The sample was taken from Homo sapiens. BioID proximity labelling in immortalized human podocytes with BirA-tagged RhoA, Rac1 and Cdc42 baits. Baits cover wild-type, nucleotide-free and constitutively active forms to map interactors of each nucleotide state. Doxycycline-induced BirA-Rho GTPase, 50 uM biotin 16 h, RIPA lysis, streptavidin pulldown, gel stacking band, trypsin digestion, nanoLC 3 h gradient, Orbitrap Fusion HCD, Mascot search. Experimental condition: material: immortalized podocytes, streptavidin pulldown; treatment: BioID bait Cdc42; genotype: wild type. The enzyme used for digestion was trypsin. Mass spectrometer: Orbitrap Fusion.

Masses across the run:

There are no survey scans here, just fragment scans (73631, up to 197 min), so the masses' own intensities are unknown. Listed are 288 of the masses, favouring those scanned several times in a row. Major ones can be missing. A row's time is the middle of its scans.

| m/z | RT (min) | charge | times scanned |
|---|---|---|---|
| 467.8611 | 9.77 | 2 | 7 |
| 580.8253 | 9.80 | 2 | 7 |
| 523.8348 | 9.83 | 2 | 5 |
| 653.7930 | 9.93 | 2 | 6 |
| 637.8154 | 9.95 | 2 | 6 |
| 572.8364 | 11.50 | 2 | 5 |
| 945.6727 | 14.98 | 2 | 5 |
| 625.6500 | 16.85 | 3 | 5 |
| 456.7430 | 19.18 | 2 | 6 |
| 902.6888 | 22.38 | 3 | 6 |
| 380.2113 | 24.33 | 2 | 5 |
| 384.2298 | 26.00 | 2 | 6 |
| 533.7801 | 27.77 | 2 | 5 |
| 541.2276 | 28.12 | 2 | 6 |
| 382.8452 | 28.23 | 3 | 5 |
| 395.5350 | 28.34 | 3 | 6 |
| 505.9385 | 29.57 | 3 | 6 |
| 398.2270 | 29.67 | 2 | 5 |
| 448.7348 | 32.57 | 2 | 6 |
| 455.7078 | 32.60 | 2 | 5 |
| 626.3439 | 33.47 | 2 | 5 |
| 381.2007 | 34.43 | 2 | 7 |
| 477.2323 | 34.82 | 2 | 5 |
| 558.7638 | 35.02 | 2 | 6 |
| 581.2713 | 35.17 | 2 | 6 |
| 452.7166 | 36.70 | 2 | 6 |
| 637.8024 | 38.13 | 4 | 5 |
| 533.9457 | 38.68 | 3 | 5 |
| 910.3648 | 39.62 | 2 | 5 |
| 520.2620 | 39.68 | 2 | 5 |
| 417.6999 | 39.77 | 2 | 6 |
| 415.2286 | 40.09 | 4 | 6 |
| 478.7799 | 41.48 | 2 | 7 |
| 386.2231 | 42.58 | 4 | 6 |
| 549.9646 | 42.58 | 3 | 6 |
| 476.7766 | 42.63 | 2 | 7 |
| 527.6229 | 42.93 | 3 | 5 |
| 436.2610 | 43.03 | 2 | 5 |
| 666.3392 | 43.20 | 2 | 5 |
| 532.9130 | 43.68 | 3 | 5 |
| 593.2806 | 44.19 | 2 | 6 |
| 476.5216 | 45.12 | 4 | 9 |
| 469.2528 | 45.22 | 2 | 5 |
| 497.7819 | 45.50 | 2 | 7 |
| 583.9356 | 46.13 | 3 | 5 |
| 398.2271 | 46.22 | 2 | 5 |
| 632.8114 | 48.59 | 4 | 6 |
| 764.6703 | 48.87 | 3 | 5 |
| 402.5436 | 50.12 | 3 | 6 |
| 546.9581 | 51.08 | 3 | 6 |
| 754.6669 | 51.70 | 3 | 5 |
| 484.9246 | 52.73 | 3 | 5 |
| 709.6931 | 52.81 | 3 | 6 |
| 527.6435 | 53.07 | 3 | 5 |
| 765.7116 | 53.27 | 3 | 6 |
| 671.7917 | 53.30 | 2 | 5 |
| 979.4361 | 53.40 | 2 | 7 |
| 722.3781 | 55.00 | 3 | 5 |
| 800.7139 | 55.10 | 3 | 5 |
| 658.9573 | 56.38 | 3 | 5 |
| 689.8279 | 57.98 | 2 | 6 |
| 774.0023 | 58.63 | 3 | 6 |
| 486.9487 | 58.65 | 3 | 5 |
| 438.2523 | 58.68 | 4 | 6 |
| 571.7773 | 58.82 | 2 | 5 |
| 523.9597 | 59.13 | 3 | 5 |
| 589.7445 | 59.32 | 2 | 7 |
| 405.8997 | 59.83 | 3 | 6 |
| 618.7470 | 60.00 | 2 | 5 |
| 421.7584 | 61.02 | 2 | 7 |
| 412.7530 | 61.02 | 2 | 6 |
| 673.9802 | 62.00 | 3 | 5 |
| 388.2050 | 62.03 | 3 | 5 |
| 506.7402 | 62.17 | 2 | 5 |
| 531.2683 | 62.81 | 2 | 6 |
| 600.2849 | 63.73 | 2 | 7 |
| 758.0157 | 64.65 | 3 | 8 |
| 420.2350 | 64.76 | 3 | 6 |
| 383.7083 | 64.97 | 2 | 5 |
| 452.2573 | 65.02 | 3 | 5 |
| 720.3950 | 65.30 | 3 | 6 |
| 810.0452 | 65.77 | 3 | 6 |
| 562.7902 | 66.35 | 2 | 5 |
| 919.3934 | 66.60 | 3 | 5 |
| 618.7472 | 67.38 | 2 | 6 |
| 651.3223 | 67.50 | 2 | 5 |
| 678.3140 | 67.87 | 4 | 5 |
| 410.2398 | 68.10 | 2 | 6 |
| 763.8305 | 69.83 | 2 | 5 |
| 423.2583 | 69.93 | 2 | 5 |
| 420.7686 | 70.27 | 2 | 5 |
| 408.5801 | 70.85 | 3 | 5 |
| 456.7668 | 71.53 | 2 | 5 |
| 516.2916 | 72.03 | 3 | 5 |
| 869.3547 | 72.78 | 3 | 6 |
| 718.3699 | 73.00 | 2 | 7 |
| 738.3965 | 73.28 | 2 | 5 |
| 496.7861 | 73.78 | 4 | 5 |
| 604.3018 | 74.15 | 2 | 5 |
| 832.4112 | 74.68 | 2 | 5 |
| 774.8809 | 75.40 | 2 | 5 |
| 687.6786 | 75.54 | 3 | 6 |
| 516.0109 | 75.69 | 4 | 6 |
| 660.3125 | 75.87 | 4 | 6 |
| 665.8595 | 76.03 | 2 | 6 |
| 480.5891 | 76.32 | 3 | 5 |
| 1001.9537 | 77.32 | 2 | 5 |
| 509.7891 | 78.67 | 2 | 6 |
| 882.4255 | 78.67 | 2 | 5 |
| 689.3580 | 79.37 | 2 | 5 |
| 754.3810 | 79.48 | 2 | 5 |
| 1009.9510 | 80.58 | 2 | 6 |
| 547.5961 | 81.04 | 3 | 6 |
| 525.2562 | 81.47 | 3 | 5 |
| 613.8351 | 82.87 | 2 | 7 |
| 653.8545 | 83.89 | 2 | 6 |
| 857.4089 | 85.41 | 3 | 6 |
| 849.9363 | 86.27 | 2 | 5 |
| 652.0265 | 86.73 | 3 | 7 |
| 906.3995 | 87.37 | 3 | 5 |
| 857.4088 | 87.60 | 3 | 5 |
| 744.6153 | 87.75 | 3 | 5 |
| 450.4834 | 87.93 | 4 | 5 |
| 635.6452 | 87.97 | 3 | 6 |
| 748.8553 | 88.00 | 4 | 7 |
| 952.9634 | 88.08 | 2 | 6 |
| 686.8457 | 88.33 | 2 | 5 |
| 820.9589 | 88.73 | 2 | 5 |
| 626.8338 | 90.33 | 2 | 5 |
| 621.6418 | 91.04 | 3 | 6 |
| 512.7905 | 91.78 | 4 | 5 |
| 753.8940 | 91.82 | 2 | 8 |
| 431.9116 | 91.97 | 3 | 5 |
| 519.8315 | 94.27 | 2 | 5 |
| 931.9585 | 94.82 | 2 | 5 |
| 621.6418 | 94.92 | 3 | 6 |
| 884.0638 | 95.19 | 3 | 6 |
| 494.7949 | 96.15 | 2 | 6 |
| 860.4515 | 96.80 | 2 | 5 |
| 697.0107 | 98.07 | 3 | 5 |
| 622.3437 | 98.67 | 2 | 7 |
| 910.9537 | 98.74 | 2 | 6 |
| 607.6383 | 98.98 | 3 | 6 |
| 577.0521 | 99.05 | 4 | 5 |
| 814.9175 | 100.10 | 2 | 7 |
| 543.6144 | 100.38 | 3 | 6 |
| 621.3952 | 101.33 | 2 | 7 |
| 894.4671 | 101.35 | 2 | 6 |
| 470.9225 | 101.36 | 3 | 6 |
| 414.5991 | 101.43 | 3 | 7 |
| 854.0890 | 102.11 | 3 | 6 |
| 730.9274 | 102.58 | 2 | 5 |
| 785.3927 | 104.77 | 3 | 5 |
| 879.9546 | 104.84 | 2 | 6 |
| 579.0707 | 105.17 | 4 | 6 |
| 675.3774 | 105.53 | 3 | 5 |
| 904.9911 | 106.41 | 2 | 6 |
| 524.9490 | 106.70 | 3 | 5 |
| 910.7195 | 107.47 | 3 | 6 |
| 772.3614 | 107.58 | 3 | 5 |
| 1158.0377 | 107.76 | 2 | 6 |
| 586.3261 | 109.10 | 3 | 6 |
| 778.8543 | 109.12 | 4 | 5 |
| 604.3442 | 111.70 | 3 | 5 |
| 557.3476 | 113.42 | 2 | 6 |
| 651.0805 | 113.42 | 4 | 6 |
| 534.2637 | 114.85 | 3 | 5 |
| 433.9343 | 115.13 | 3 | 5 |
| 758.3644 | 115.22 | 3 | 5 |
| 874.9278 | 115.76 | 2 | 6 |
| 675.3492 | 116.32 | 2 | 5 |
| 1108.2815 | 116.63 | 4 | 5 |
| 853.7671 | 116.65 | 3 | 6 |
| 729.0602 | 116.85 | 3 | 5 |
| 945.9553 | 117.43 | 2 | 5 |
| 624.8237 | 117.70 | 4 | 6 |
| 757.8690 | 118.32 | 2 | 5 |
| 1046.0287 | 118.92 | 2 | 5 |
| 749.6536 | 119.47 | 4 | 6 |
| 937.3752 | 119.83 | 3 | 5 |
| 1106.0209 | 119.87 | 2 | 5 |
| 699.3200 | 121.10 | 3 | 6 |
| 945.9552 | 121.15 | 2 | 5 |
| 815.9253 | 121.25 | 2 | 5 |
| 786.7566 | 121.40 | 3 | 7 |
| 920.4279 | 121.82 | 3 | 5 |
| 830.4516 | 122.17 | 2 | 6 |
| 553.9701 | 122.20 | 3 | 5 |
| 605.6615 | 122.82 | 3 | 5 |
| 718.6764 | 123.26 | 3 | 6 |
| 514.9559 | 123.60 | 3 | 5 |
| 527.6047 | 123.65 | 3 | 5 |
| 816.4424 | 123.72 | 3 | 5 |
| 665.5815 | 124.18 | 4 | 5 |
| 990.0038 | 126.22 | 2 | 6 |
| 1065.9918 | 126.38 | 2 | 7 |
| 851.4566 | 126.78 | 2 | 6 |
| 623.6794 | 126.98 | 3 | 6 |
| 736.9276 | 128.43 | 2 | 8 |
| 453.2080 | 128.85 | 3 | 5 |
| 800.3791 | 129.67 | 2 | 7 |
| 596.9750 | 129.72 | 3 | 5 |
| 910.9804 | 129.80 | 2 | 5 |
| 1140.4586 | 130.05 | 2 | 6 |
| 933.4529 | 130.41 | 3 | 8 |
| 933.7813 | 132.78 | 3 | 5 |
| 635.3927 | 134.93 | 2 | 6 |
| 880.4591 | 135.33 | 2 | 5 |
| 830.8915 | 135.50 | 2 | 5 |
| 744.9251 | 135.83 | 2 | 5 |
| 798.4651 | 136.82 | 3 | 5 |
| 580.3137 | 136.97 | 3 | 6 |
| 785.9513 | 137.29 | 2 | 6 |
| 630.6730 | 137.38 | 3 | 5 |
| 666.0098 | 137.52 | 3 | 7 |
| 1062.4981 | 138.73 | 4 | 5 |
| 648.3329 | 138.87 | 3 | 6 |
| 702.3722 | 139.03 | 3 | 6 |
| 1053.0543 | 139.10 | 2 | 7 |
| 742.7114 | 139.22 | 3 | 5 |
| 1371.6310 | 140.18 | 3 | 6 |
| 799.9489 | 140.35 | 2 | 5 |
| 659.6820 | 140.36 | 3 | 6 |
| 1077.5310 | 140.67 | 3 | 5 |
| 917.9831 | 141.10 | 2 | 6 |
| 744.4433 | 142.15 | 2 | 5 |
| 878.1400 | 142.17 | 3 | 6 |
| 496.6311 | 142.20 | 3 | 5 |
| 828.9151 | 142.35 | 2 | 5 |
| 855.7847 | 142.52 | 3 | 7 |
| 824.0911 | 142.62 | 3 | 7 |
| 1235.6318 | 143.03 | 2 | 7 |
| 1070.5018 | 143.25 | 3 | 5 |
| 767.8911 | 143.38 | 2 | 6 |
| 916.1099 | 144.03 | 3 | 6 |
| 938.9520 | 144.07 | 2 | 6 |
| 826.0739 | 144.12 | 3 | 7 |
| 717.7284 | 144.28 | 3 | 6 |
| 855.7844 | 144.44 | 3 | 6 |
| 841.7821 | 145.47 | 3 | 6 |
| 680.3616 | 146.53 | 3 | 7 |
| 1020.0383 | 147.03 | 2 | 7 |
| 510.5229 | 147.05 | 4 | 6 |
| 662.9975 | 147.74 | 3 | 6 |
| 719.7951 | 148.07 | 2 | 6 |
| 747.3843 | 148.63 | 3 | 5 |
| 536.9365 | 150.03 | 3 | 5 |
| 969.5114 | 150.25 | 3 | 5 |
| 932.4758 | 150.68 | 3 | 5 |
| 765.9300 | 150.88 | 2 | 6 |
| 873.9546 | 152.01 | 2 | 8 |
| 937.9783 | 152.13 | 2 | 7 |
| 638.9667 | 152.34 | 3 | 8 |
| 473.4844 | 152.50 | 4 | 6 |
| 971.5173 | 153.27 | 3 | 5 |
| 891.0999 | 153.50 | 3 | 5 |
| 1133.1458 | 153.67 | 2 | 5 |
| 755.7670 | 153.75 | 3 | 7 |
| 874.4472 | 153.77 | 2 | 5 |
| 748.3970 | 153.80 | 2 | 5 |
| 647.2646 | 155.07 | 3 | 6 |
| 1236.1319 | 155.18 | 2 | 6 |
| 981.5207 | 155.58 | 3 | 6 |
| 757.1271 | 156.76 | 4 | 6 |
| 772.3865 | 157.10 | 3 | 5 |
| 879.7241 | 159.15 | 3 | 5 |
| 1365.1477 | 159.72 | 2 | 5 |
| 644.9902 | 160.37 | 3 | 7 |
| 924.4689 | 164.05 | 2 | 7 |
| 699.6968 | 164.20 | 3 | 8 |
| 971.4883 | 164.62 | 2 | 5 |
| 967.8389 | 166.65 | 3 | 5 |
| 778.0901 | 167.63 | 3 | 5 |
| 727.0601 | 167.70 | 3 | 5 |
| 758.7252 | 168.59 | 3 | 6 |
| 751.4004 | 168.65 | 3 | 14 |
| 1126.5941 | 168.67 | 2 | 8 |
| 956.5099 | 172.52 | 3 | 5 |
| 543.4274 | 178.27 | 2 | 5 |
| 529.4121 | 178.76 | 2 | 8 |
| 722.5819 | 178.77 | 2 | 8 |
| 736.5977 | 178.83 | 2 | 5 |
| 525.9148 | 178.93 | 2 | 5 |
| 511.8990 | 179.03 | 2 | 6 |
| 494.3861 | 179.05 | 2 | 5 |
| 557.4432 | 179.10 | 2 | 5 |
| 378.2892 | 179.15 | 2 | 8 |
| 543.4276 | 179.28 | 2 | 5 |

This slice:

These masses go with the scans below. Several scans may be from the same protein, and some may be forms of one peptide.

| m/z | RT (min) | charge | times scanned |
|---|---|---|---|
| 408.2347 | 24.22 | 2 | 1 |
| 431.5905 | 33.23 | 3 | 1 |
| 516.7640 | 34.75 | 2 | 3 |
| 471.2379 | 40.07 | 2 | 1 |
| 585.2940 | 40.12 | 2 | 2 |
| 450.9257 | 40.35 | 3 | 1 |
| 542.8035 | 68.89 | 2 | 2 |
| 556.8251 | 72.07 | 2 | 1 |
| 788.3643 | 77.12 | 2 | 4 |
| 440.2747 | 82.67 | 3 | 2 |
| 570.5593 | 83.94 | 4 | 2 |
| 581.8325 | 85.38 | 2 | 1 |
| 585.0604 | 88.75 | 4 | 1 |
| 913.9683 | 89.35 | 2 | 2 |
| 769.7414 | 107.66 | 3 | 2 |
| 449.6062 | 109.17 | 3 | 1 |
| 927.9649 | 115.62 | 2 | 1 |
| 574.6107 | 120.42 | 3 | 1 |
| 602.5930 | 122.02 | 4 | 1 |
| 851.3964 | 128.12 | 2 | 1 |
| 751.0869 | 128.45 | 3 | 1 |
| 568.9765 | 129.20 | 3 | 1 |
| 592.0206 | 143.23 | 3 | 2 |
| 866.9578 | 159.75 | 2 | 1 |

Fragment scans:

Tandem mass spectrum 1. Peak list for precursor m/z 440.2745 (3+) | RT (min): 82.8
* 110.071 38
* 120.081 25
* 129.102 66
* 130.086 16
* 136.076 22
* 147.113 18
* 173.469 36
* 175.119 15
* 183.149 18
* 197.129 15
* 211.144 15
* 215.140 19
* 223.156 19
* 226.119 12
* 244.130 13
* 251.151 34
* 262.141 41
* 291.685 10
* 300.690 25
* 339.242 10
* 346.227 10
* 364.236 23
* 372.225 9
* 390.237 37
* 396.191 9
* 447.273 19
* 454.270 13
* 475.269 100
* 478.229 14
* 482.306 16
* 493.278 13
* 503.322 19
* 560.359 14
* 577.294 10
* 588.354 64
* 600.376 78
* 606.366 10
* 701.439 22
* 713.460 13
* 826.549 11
Candidate: ELIHLLPIKDK
Posterior probability: 99%
Annotated peaks:
m/z 147.113: y1
m/z 262.141: y2
m/z 390.237: y3
m/z 503.322: y4
m/z 600.376: y5
m/z 300.690: y5²⁺
m/z 713.460: y6
m/z 826.549: y7
m/z 482.306: y8²⁺
m/z 493.278: b4
m/z 606.366: b5
m/z 129.102: y1-H2O
m/z 130.086: y1-NH3
m/z 244.130: y2-H2O
m/z 372.225: y3-H2O
m/z 291.685: y5-H2O²⁺
m/z 475.269: b4-H2O
m/z 588.354: b5-H2O
m/z 701.439: b6-H2O
m/z 215.140: a2
m/z 183.149: LP-CO internal
m/z 211.144: LP internal
m/z 223.156: IH-CO internal
m/z 251.151: IH internal
m/z 339.242: PIK internal
m/z 364.236: LIH internal
m/z 454.270: PIKD internal
m/z 110.071: immonium H

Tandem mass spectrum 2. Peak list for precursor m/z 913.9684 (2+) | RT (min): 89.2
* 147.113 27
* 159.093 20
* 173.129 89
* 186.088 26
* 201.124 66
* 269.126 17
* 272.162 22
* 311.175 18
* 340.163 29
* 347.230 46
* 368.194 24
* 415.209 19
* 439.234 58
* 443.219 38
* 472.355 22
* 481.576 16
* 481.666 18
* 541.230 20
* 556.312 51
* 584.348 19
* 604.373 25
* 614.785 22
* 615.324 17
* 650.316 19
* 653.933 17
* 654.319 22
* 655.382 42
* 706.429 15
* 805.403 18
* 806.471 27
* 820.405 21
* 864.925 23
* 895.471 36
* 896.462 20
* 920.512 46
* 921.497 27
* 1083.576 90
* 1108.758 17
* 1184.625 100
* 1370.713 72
Candidate: TVAGGAWTYNTTSAVTVK
Posterior probability: 99%
Annotated peaks:
m/z 147.113: y1
m/z 347.230: y3
m/z 604.373: y6
m/z 806.471: y8
m/z 920.512: y9
m/z 1083.576: y10
m/z 1184.625: y11
m/z 1370.713: y12
m/z 201.124: b2
m/z 272.162: b3
m/z 805.403: y16-NH3²⁺
m/z 311.175: b4-H2O
m/z 368.194: b5-H2O
m/z 439.234: b6-H2O
m/z 173.129: a2
m/z 186.088: AGG internal
m/z 159.093: immonium W

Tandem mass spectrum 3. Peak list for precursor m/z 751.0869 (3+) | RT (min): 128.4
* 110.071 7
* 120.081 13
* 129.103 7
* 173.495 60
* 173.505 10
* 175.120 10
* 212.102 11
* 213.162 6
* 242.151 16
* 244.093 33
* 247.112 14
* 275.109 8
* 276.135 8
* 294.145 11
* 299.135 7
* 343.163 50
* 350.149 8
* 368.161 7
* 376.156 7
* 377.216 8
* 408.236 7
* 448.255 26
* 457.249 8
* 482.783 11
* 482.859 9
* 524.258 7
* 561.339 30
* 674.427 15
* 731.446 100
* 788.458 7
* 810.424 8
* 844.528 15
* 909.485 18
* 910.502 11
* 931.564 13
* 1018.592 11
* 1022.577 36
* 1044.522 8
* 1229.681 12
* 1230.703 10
Candidate: LC(cm)TLALHVLPNSSIGILATTR
Posterior probability: 99%
Annotated peaks:
m/z 175.120: y1
m/z 377.216: y3
m/z 448.255: y4
m/z 561.339: y5
m/z 674.427: y6
m/z 731.446: y7
m/z 844.528: y8
m/z 931.564: y9
m/z 1018.592: y10
m/z 1229.681: y12
m/z 275.109: b2
m/z 376.156: b3
m/z 810.424: b7
m/z 909.485: b8
m/z 1022.577: b9
m/z 247.112: a2
m/z 212.102: PN internal
m/z 213.162: VL internal
m/z 299.135: PNS internal
m/z 110.071: immonium H

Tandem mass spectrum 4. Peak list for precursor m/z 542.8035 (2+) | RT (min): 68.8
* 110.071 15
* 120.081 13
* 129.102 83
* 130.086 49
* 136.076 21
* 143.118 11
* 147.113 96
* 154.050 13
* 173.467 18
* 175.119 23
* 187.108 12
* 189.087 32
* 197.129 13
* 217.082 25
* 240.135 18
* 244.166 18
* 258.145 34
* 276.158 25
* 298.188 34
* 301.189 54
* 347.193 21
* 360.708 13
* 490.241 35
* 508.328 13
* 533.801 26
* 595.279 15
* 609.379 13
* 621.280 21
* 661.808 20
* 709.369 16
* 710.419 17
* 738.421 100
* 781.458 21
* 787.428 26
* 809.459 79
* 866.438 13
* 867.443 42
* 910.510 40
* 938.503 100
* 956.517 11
Candidate: (fo)-IRPLTEAEK
Posterior probability: 85%
Other possibilities: other, probability 15%
Annotated peaks:
m/z 147.113: y1
m/z 276.158: y2
m/z 347.193: y3
m/z 787.428: y7
m/z 298.188: b2
m/z 508.328: b4
m/z 609.379: b5
m/z 738.421: b6
m/z 809.459: b7
m/z 938.503: b8
m/z 129.102: y1-H2O
m/z 130.086: y1-NH3
m/z 258.145: y2-H2O
m/z 360.708: b6-H2O²⁺
m/z 781.458: a7
m/z 910.510: a8
m/z 533.801: precursor-H2O²⁺

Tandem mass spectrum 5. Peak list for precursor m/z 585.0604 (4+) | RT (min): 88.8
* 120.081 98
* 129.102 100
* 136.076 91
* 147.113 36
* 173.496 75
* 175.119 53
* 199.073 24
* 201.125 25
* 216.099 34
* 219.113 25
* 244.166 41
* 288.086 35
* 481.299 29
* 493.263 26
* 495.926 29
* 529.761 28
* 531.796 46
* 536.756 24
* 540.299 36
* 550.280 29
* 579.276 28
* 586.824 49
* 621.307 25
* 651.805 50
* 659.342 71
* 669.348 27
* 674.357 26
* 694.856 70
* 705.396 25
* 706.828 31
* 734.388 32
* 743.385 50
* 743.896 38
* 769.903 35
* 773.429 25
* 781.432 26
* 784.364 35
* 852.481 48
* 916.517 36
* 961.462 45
Candidate: no reliable match

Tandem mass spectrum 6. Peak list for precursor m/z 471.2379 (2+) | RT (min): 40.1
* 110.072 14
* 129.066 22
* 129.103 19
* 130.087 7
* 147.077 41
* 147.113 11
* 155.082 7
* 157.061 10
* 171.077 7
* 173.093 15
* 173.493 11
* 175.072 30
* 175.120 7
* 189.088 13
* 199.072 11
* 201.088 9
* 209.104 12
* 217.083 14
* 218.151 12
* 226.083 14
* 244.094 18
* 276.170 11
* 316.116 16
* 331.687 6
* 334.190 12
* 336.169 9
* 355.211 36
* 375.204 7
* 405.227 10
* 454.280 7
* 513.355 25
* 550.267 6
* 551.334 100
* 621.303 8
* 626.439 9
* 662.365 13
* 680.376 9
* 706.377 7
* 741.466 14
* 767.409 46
Candidate: SSSEPVHAK
Posterior probability: 99%
Annotated peaks:
m/z 147.113: y1
m/z 218.151: y2
m/z 355.211: y3
m/z 454.280: y4
m/z 551.334: y5
m/z 276.170: y5²⁺
m/z 680.376: y6
m/z 767.409: y7
m/z 175.072: b2
m/z 129.103: y1-H2O
m/z 130.087: y1-NH3
m/z 662.365: y6-H2O
m/z 331.687: y6-H2O²⁺
m/z 375.204: y7-H2O²⁺
m/z 157.061: b2-H2O
m/z 244.094: b3-H2O
m/z 147.077: a2
m/z 189.088: SE-CO internal
m/z 199.072: SE-H2O internal
m/z 209.104: HA internal
m/z 217.083: SE internal
m/z 334.190: PVH internal
m/z 405.227: PVHA internal
m/z 110.072: immonium H

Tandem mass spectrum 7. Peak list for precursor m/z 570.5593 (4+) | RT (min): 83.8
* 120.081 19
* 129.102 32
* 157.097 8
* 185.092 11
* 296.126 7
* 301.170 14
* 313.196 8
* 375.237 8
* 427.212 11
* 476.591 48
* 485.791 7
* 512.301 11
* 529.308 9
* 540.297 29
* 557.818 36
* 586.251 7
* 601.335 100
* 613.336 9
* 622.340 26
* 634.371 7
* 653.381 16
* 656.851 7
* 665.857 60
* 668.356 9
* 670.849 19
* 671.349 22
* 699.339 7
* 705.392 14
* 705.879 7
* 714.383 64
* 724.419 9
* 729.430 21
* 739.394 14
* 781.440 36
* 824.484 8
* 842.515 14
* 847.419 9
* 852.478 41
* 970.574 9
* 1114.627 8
Candidate: FAAHLIAGAPSEGSGALKPELSR
Posterior probability: 99%
Annotated peaks:
m/z 375.237: y3
m/z 601.335: y5
m/z 301.170: y5²⁺
m/z 729.430: y6
m/z 842.515: y7
m/z 970.574: y9
m/z 485.791: y9²⁺
m/z 529.308: y10²⁺
m/z 1114.627: y11
m/z 557.818: y11²⁺
m/z 622.340: y12²⁺
m/z 665.857: y13²⁺
m/z 714.383: y14²⁺
m/z 476.591: y14³⁺
m/z 427.212: b4
m/z 540.297: b5
m/z 653.381: b6
m/z 724.419: b7
m/z 781.440: b8
m/z 852.478: b9
m/z 613.336: y12-H2O²⁺
m/z 656.851: y13-H2O²⁺
m/z 512.301: a5
m/z 824.484: a9
m/z 157.097: PS-CO internal
m/z 185.092: PS internal
m/z 120.081: immonium F

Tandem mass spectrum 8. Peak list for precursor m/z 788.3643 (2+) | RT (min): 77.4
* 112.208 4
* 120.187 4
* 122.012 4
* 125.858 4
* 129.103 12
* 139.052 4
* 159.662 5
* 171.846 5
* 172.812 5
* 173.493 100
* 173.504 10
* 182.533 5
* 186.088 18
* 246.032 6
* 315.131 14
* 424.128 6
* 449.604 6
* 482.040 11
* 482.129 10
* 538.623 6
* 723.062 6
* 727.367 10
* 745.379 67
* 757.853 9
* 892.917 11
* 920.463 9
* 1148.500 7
Candidate: NAELC(cm)EIPPTSDTK
Posterior probability: 90%
Annotated peaks:
m/z 745.379: y7
m/z 1148.500: y10
m/z 186.088: b2
m/z 315.131: b3
m/z 129.103: y1-H2O
m/z 727.367: y7-H2O

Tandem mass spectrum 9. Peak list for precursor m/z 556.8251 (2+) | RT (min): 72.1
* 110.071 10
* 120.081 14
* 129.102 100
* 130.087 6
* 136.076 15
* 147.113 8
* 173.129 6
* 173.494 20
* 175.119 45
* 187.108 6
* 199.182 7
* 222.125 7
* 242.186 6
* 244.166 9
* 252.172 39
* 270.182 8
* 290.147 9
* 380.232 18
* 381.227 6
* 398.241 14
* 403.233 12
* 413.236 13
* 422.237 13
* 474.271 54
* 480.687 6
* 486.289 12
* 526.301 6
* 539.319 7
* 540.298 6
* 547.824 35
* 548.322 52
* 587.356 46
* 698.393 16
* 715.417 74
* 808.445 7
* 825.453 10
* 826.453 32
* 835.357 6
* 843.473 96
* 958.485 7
Candidate: (fo)-IKQQIALDR
Posterior probability: 90%
Annotated peaks:
m/z 175.119: y1
m/z 290.147: y2
m/z 403.233: y3
m/z 474.271: y4
m/z 587.356: y5
m/z 715.417: y6
m/z 843.473: y7
m/z 422.237: y7²⁺
m/z 486.289: y8²⁺
m/z 270.182: b2
m/z 398.241: b3
m/z 526.301: b4
m/z 698.393: y6-NH3
m/z 825.453: y7-H2O
m/z 826.453: y7-NH3
m/z 413.236: y7-H2O²⁺
m/z 252.172: b2-H2O
m/z 380.232: b3-H2O
m/z 242.186: a2
m/z 547.824: precursor-H2O²⁺
m/z 548.322: precursor-NH3²⁺

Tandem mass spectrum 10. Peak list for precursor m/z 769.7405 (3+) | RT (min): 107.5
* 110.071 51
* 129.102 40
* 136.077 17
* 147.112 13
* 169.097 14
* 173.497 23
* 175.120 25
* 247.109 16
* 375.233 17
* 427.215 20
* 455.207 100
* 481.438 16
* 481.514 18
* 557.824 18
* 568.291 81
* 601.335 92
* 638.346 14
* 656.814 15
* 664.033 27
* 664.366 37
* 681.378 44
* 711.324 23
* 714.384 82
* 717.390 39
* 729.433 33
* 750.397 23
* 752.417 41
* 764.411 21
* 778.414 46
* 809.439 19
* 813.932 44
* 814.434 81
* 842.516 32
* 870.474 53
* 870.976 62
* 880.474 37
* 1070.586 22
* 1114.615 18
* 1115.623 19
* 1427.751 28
Relative to scan 7, the neutral mass is about 27.99 Da heavier. Shared peaks include that scan's y5, y6, y7, y11²⁺ and y14²⁺. Moved by the same mass: scan 7's b4 to 455.207, b5 to 568.291, b6 to 681.378, b7 to 752.417, b8 to 809.439.
Candidate: (fo)-FAAHLIAGAPSEGSGALKPELSR
Posterior probability: 85%
Other possibilities: other, probability 15%
Annotated peaks:
m/z 175.120: y1
m/z 601.335: y5
m/z 729.433: y6
m/z 842.516: y7
m/z 557.824: y11²⁺
m/z 1427.751: y14
m/z 714.384: y14²⁺
m/z 778.414: y16²⁺
m/z 813.932: y17²⁺
m/z 870.474: y18²⁺
m/z 664.033: y20³⁺
m/z 247.109: b2
m/z 455.207: b4
m/z 568.291: b5
m/z 681.378: b6
m/z 752.417: b7
m/z 809.439: b8
m/z 880.474: b9
m/z 427.215: a4
m/z 169.097: AP internal
m/z 110.071: immonium H
m/z 664.366: y20³⁺ iso1
m/z 814.434: y17²⁺ iso1
m/z 870.976: y18²⁺ iso1

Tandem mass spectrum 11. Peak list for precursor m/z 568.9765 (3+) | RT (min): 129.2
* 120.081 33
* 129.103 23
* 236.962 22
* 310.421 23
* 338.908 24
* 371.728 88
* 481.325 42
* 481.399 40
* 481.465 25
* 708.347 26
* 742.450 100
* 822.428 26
Candidate: M(ox)LWFQGAIPAAIATAK
Posterior probability: 60%
Other possibilities: other, probability 40%
Annotated peaks:
m/z 742.450: y8
m/z 371.728: y8²⁺
m/z 129.103: y1-H2O
m/z 120.081: immonium F

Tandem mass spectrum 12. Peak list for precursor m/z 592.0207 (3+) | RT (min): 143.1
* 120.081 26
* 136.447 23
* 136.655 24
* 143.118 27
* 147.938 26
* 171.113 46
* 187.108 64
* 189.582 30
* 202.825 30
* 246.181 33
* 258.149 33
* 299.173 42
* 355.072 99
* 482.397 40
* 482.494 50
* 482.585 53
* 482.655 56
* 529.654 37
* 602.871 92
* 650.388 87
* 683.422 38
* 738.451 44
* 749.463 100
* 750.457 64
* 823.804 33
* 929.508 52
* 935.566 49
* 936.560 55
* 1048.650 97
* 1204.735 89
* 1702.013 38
Candidate: LGQASLGVIK(cm)VISGFVK
Posterior probability: 75%
Other possibilities: other, probability 25%
Annotated peaks:
m/z 246.181: y2
m/z 650.388: y6
m/z 749.463: y7
m/z 935.566: y8
m/z 1048.650: y9
m/z 1204.735: y11
m/z 602.871: y11²⁺
m/z 738.451: y14²⁺
m/z 171.113: b2
m/z 299.173: b3
m/z 143.118: a2
m/z 258.149: SLG internal
m/z 120.081: immonium F

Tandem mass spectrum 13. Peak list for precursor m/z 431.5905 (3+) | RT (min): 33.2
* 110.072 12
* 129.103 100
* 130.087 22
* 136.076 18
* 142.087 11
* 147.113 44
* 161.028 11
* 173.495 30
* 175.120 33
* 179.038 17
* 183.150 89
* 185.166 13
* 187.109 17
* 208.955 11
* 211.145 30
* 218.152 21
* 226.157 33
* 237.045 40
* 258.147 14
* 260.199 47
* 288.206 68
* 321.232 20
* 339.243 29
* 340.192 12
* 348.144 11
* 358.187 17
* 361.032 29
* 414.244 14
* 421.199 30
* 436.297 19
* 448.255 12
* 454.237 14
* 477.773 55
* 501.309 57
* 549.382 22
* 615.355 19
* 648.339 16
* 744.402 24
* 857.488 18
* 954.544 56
Candidate: KPIPLENPKEK
Posterior probability: 99%
Annotated peaks:
m/z 147.113: y1
m/z 501.309: y4
m/z 615.355: y5
m/z 744.402: y6
m/z 857.488: y7
m/z 954.544: y8
m/z 477.773: y8²⁺
m/z 226.157: b2
m/z 339.243: b3
m/z 436.297: b4
m/z 549.382: b5
m/z 129.103: y1-H2O
m/z 130.087: y1-NH3
m/z 258.147: y2-H2O
m/z 321.232: b3-H2O
m/z 340.192: PLE internal
m/z 454.237: PLEN internal

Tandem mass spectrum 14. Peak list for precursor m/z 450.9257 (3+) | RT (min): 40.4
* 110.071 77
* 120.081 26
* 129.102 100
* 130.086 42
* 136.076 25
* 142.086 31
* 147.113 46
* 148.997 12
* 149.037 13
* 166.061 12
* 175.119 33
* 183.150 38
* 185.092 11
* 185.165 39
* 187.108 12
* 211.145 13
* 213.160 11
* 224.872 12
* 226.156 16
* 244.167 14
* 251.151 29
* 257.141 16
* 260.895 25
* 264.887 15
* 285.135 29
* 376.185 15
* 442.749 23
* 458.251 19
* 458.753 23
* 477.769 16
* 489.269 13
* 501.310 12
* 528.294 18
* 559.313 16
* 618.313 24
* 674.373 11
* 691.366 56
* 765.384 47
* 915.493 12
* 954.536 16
Candidate: K(cm)PIPLENPKEK
Posterior probability: 35%
Other possibilities: KPIPLENPK(cm)EK, probability 5%; other, probability 60%
Annotated peaks, taking the likeliest candidate:
m/z 147.113: y1
m/z 501.310: y4
m/z 251.151: y4²⁺
m/z 954.536: y8
m/z 477.769: y8²⁺
m/z 129.102: y1-H2O
m/z 130.086: y1-NH3

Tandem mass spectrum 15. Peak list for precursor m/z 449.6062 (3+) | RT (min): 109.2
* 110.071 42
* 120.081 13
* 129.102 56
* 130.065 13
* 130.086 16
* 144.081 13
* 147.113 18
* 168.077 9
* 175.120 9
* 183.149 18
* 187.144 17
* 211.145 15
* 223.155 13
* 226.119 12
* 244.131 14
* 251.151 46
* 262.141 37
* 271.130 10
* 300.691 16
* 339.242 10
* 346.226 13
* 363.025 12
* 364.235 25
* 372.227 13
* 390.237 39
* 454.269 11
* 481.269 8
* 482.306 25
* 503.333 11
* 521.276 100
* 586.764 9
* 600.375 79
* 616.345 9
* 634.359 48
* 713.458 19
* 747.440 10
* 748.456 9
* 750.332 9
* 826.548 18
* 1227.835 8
Against scan 1, the neutral mass is about 28.00 Da heavier. Shared peaks include scan 1's y1, y2, y3, y5, y5²⁺, y6, y7 and y8²⁺. Shifted by that mass: scan 1's b4 to 521.276, b5 to 634.359.
Candidate: (fo)-ELIHLLPIKDK
Posterior probability: 85%
Other possibilities: other, probability 15%
Annotated peaks:
m/z 147.113: y1
m/z 262.141: y2
m/z 390.237: y3
m/z 600.375: y5
m/z 300.691: y5²⁺
m/z 713.458: y6
m/z 826.548: y7
m/z 482.306: y8²⁺
m/z 271.130: b2
m/z 521.276: b4
m/z 634.359: b5
m/z 747.440: b6
m/z 129.102: y1-H2O
m/z 130.086: y1-NH3
m/z 244.131: y2-H2O
m/z 372.227: y3-H2O
m/z 616.345: b5-H2O
m/z 183.149: LP-CO internal
m/z 211.145: LP internal
m/z 223.155: IH-CO internal
m/z 251.151: IH internal
m/z 339.242: PIK internal
m/z 364.235: LIH internal
m/z 454.269: PIKD internal
m/z 110.071: immonium H

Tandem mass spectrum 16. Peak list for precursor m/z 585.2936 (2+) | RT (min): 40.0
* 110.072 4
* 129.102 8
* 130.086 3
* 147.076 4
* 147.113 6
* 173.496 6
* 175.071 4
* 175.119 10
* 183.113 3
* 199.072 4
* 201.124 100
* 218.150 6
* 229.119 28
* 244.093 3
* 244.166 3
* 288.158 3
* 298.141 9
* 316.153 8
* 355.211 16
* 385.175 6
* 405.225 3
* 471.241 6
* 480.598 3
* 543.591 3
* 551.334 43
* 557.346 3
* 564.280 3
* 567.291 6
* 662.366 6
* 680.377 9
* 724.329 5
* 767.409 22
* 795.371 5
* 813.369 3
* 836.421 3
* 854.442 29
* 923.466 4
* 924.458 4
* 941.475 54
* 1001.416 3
Relative to scan 6, this peptide measures about 228.11 Da heavier. Recurring here: that scan's y1, y2, y3, y5, y6 and y7.
Candidate: DLSSSEPVHAK
Posterior probability: 99%
Annotated peaks:
m/z 147.113: y1
m/z 218.150: y2
m/z 355.211: y3
m/z 551.334: y5
m/z 680.377: y6
m/z 767.409: y7
m/z 854.442: y8
m/z 941.475: y9
m/z 471.241: y9²⁺
m/z 229.119: b2
m/z 316.153: b3
m/z 129.102: y1-H2O
m/z 130.086: y1-NH3
m/z 662.366: y6-H2O
m/z 923.466: y9-H2O
m/z 298.141: b3-H2O
m/z 385.175: b4-H2O
m/z 201.124: a2
m/z 288.158: a3
m/z 147.076: SS-CO internal
m/z 175.071: SS internal
m/z 405.225: PVHA internal
m/z 110.072: immonium H

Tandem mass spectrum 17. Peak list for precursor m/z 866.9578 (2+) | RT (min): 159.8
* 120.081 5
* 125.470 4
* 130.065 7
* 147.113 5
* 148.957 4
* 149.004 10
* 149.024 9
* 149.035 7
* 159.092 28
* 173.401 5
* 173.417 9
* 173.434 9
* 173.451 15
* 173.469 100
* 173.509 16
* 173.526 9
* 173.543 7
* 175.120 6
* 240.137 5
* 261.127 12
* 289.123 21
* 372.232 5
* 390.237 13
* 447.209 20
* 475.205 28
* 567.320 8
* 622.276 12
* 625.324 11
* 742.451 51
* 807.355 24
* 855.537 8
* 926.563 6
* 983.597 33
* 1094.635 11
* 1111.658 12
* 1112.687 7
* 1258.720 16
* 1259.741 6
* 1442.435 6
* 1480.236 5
Candidate: (fo)-M(ox)LWFQGAIPAAIATAK
Posterior probability: 85%
Other possibilities: other, probability 15%
Annotated peaks:
m/z 147.113: y1
m/z 390.237: y4
m/z 742.451: y8
m/z 855.537: y9
m/z 926.563: y10
m/z 983.597: y11
m/z 1111.658: y12
m/z 1258.720: y13
m/z 289.123: b2
m/z 475.205: b3
m/z 622.276: b4
m/z 807.355: b6
m/z 372.232: y4-H2O
m/z 1094.635: y12-NH3
m/z 261.127: a2
m/z 447.209: a3
m/z 240.137: PAA internal
m/z 120.081: immonium F
m/z 159.092: immonium W

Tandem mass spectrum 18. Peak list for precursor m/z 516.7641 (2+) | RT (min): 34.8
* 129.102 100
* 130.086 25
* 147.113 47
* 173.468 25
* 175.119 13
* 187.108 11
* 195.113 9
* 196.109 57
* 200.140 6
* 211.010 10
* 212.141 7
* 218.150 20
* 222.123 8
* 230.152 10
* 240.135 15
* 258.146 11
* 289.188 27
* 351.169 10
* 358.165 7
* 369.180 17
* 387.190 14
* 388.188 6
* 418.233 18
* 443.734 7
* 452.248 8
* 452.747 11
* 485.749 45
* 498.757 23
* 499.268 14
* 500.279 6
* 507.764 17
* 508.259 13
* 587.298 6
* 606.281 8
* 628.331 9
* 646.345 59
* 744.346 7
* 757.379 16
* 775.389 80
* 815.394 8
Candidate: (fo)-TKEEVEAAK
Posterior probability: 90%
Annotated peaks:
m/z 147.113: y1
m/z 218.150: y2
m/z 289.188: y3
m/z 418.233: y4
m/z 646.345: y6
m/z 775.389: y7
m/z 452.248: y8²⁺
m/z 258.146: b2
m/z 387.190: b3
m/z 744.346: b6
m/z 815.394: b7
m/z 129.102: y1-H2O
m/z 130.086: y1-NH3
m/z 200.140: y2-H2O
m/z 500.279: y5-NH3
m/z 628.331: y6-H2O
m/z 757.379: y7-H2O
m/z 443.734: y8-NH3²⁺
m/z 240.135: b2-H2O
m/z 369.180: b3-H2O
m/z 230.152: a2
m/z 507.764: precursor-H2O²⁺
m/z 508.259: precursor-NH3²⁺
m/z 358.165: EEV internal

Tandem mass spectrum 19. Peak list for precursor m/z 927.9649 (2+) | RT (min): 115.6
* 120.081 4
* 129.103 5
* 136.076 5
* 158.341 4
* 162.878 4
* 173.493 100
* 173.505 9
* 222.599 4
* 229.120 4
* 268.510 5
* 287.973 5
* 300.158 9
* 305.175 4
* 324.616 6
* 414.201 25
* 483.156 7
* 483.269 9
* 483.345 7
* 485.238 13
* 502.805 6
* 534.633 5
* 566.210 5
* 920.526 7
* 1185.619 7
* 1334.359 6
Candidate: (fo)-TVAGGAWTYNTTSAVTVK
Posterior probability: 40%
Other possibilities: other, probability 60%
Annotated peaks:
m/z 229.120: b2
m/z 300.158: b3
m/z 414.201: b5
m/z 485.238: b6
m/z 129.103: y1-H2O
m/z 136.076: immonium Y

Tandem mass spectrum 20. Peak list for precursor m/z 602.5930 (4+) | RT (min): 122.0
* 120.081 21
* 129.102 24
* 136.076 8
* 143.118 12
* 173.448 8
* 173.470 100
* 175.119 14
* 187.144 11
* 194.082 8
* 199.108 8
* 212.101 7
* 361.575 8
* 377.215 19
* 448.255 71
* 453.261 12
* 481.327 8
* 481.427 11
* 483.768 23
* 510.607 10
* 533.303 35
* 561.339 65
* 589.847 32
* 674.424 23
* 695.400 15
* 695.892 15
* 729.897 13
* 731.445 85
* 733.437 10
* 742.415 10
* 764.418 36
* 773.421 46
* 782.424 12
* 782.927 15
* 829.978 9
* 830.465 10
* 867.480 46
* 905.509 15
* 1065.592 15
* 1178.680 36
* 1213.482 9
Compared with scan 3, this peptide measures about 156.10 Da heavier. The peaks in common include scan 3's y1, y3, y4, y5, y6 and y7. Moved by the same mass: scan 3's b8 to 1065.592 (b9 here), b9 to 1178.680 (b10 here).
Candidate: RLC(cm)TLALHVLPNSSIGILATTR
Posterior probability: 99%
Annotated peaks:
m/z 175.119: y1
m/z 377.215: y3
m/z 448.255: y4
m/z 561.339: y5
m/z 674.424: y6
m/z 731.445: y7
m/z 483.768: b8²⁺
m/z 1065.592: b9
m/z 533.303: b9²⁺
m/z 1178.680: b10
m/z 589.847: b10²⁺
m/z 695.400: b12²⁺
m/z 782.424: b14²⁺
m/z 867.480: b16²⁺
m/z 729.897: b13-H2O²⁺
m/z 773.421: b14-H2O²⁺
m/z 830.465: b15-NH3²⁺
m/z 782.927: b14²⁺ iso1

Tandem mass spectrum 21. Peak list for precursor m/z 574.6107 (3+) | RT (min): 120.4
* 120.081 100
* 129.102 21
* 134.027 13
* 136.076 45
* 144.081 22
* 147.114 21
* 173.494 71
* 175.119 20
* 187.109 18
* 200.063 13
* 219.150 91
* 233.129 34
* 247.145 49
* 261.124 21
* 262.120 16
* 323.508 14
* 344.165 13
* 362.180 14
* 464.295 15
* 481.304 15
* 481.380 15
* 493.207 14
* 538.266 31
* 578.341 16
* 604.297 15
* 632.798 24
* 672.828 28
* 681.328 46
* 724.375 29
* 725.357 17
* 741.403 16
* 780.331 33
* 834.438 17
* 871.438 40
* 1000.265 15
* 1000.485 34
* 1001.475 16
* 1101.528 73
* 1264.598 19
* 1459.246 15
Candidate: VFNPYTEFK(cm)EFSR
Posterior probability: 75%
Other possibilities: other, probability 25%
Annotated peaks:
m/z 175.119: y1
m/z 538.266: y4
m/z 724.375: y5
m/z 871.438: y6
m/z 1000.485: y7
m/z 1101.528: y8
m/z 1264.598: y9
m/z 632.798: y9²⁺
m/z 681.328: y10²⁺
m/z 247.145: b2
m/z 261.124: y4-NH3²⁺
m/z 344.165: b3-NH3
m/z 219.150: a2
m/z 262.120: FN internal
m/z 120.081: immonium F
m/z 136.076: immonium Y

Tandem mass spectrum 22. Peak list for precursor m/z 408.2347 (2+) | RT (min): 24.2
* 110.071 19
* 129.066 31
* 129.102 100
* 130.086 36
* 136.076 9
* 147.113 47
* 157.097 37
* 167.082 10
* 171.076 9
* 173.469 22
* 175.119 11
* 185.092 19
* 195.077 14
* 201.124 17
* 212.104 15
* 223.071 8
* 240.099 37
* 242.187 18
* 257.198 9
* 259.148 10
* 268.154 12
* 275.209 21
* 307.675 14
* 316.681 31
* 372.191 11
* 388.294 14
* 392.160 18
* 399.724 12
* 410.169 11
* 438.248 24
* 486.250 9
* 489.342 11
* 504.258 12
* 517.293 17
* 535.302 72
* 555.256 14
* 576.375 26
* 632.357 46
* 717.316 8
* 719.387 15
Candidate: (pyro)-QQSTLKK
Posterior probability: 99%
Annotated peaks:
m/z 147.113: y1
m/z 275.209: y2
m/z 388.294: y3
m/z 489.342: y4
m/z 576.375: y5
m/z 240.099: b2
m/z 129.102: y1-H2O
m/z 130.086: y1-NH3
m/z 257.198: y2-H2O
m/z 223.071: b2-NH3
m/z 410.169: b4-H2O
m/z 212.104: a2
m/z 399.724: precursor-NH3²⁺

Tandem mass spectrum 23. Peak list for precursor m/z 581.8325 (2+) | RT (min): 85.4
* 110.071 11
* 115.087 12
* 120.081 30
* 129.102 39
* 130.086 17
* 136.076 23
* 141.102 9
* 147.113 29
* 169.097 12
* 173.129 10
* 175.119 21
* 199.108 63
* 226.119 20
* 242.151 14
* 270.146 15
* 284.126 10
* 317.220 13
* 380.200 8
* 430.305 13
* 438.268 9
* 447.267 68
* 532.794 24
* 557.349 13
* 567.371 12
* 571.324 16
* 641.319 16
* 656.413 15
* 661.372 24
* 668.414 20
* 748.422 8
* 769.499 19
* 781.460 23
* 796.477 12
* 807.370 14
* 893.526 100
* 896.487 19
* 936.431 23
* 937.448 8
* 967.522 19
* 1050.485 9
Candidate: (fo)-LGAPQTHLGLK
Posterior probability: 85%
Other possibilities: other, probability 15%
Annotated peaks:
m/z 147.113: y1
m/z 317.220: y3
m/z 430.305: y4
m/z 567.371: y5
m/z 668.414: y6
m/z 796.477: y7
m/z 893.526: y8
m/z 447.267: y8²⁺
m/z 199.108: b2
m/z 270.146: b3
m/z 129.102: y1-H2O
m/z 130.086: y1-NH3
m/z 242.151: a3
m/z 141.102: AP-CO internal
m/z 169.097: AP internal
m/z 226.119: PQ internal
m/z 110.071: immonium H

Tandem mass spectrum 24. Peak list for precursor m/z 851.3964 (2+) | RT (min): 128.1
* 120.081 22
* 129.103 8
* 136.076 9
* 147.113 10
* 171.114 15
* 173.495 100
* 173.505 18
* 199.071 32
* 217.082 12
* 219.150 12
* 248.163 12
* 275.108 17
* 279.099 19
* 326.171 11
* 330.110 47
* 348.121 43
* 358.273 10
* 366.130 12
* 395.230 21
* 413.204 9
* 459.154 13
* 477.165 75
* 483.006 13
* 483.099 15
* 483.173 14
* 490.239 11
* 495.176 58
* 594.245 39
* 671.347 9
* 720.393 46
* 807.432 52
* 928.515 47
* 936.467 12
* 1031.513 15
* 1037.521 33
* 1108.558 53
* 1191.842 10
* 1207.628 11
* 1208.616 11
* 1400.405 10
Candidate: (fo)-YSSEVATESPLDFTK
Posterior probability: 90%
Annotated peaks:
m/z 147.113: y1
m/z 248.163: y2
m/z 395.230: y3
m/z 720.393: y6
m/z 807.432: y7
m/z 936.467: y8
m/z 1037.521: y9
m/z 1108.558: y10
m/z 1207.628: y11
m/z 279.099: b2
m/z 366.130: b3
m/z 495.176: b4
m/z 594.245: b5
m/z 129.103: y1-H2O
m/z 348.121: b3-H2O
m/z 477.165: b4-H2O
m/z 171.114: VA internal
m/z 199.071: SE-H2O internal
m/z 217.082: SE internal
m/z 326.171: PLD internal
m/z 413.204: SPLD internal
m/z 120.081: immonium F
m/z 136.076: immonium Y

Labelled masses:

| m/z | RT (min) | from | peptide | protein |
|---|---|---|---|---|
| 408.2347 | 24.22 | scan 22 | (pyro)-QQSTLKK | NOC3L |
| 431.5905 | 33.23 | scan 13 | KPIPLENPKEK | NOC3L |
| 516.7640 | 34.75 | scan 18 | (fo)-TKEEVEAAK | UBXN4 |
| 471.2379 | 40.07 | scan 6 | SSSEPVHAK | NOC3L |
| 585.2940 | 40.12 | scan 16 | DLSSSEPVHAK | NOC3L |
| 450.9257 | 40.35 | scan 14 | K(cm)PIPLENPKEK (only a guess) | NOC3L, if the peptide is right |
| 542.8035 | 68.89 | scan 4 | (fo)-IRPLTEAEK | NOC3L |
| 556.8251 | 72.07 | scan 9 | (fo)-IKQQIALDR | UBXN4 |
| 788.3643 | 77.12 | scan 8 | NAELC(cm)EIPPTSDTK | UBXN4 |
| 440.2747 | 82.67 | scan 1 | ELIHLLPIKDK | NOC3L |
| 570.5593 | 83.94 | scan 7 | FAAHLIAGAPSEGSGALKPELSR | NOC3L |
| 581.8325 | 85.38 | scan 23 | (fo)-LGAPQTHLGLK | EFHD2 (or a close relative) |
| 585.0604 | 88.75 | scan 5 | unknown | - |
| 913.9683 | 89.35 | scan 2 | TVAGGAWTYNTTSAVTVK | RPL37A |
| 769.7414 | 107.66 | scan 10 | (fo)-FAAHLIAGAPSEGSGALKPELSR | NOC3L |
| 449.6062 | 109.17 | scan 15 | (fo)-ELIHLLPIKDK | NOC3L |
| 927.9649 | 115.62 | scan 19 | (fo)-TVAGGAWTYNTTSAVTVK (only a guess) | RPL37A, if the peptide is right |
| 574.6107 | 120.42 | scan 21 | VFNPYTEFK(cm)EFSR (uncertain) | EFHD2, if the peptide is right |
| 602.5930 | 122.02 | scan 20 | RLC(cm)TLALHVLPNSSIGILATTR | NOC3L |
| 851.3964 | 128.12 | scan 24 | (fo)-YSSEVATESPLDFTK | NOC3L |
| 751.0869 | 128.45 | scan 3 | LC(cm)TLALHVLPNSSIGILATTR | NOC3L |
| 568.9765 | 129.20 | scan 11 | M(ox)LWFQGAIPAAIATAK (uncertain) | UBXN4, if the peptide is right |
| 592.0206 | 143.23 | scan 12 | LGQASLGVIK(cm)VISGFVK (uncertain) | NOC3L, if the peptide is right |
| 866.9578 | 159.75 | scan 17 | (fo)-M(ox)LWFQGAIPAAIATAK | UBXN4 |

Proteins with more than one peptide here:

- Scans 1, 3, 4, 6, 7, 10, 13, 15, 16, 20, 22 and 24: 10 peptides of Nucleolar complex protein 3 homolog (NOC3L, Q8WTT2). These scans cover residues 35-41, 60-70, 113-123, 148-158, 275-283, 629-650, 707-729 and 779-793 of its 800 residues. Scans 12 and 14 may belong here too.
- Scans 8, 9, 17 and 18: 4 peptides of UBX domain-containing protein 4 (UBXN4, Q92575). These scans cover residues 1-16, 151-164, 268-276 and 286-294 of its 508 residues. Scan 11 may belong here too.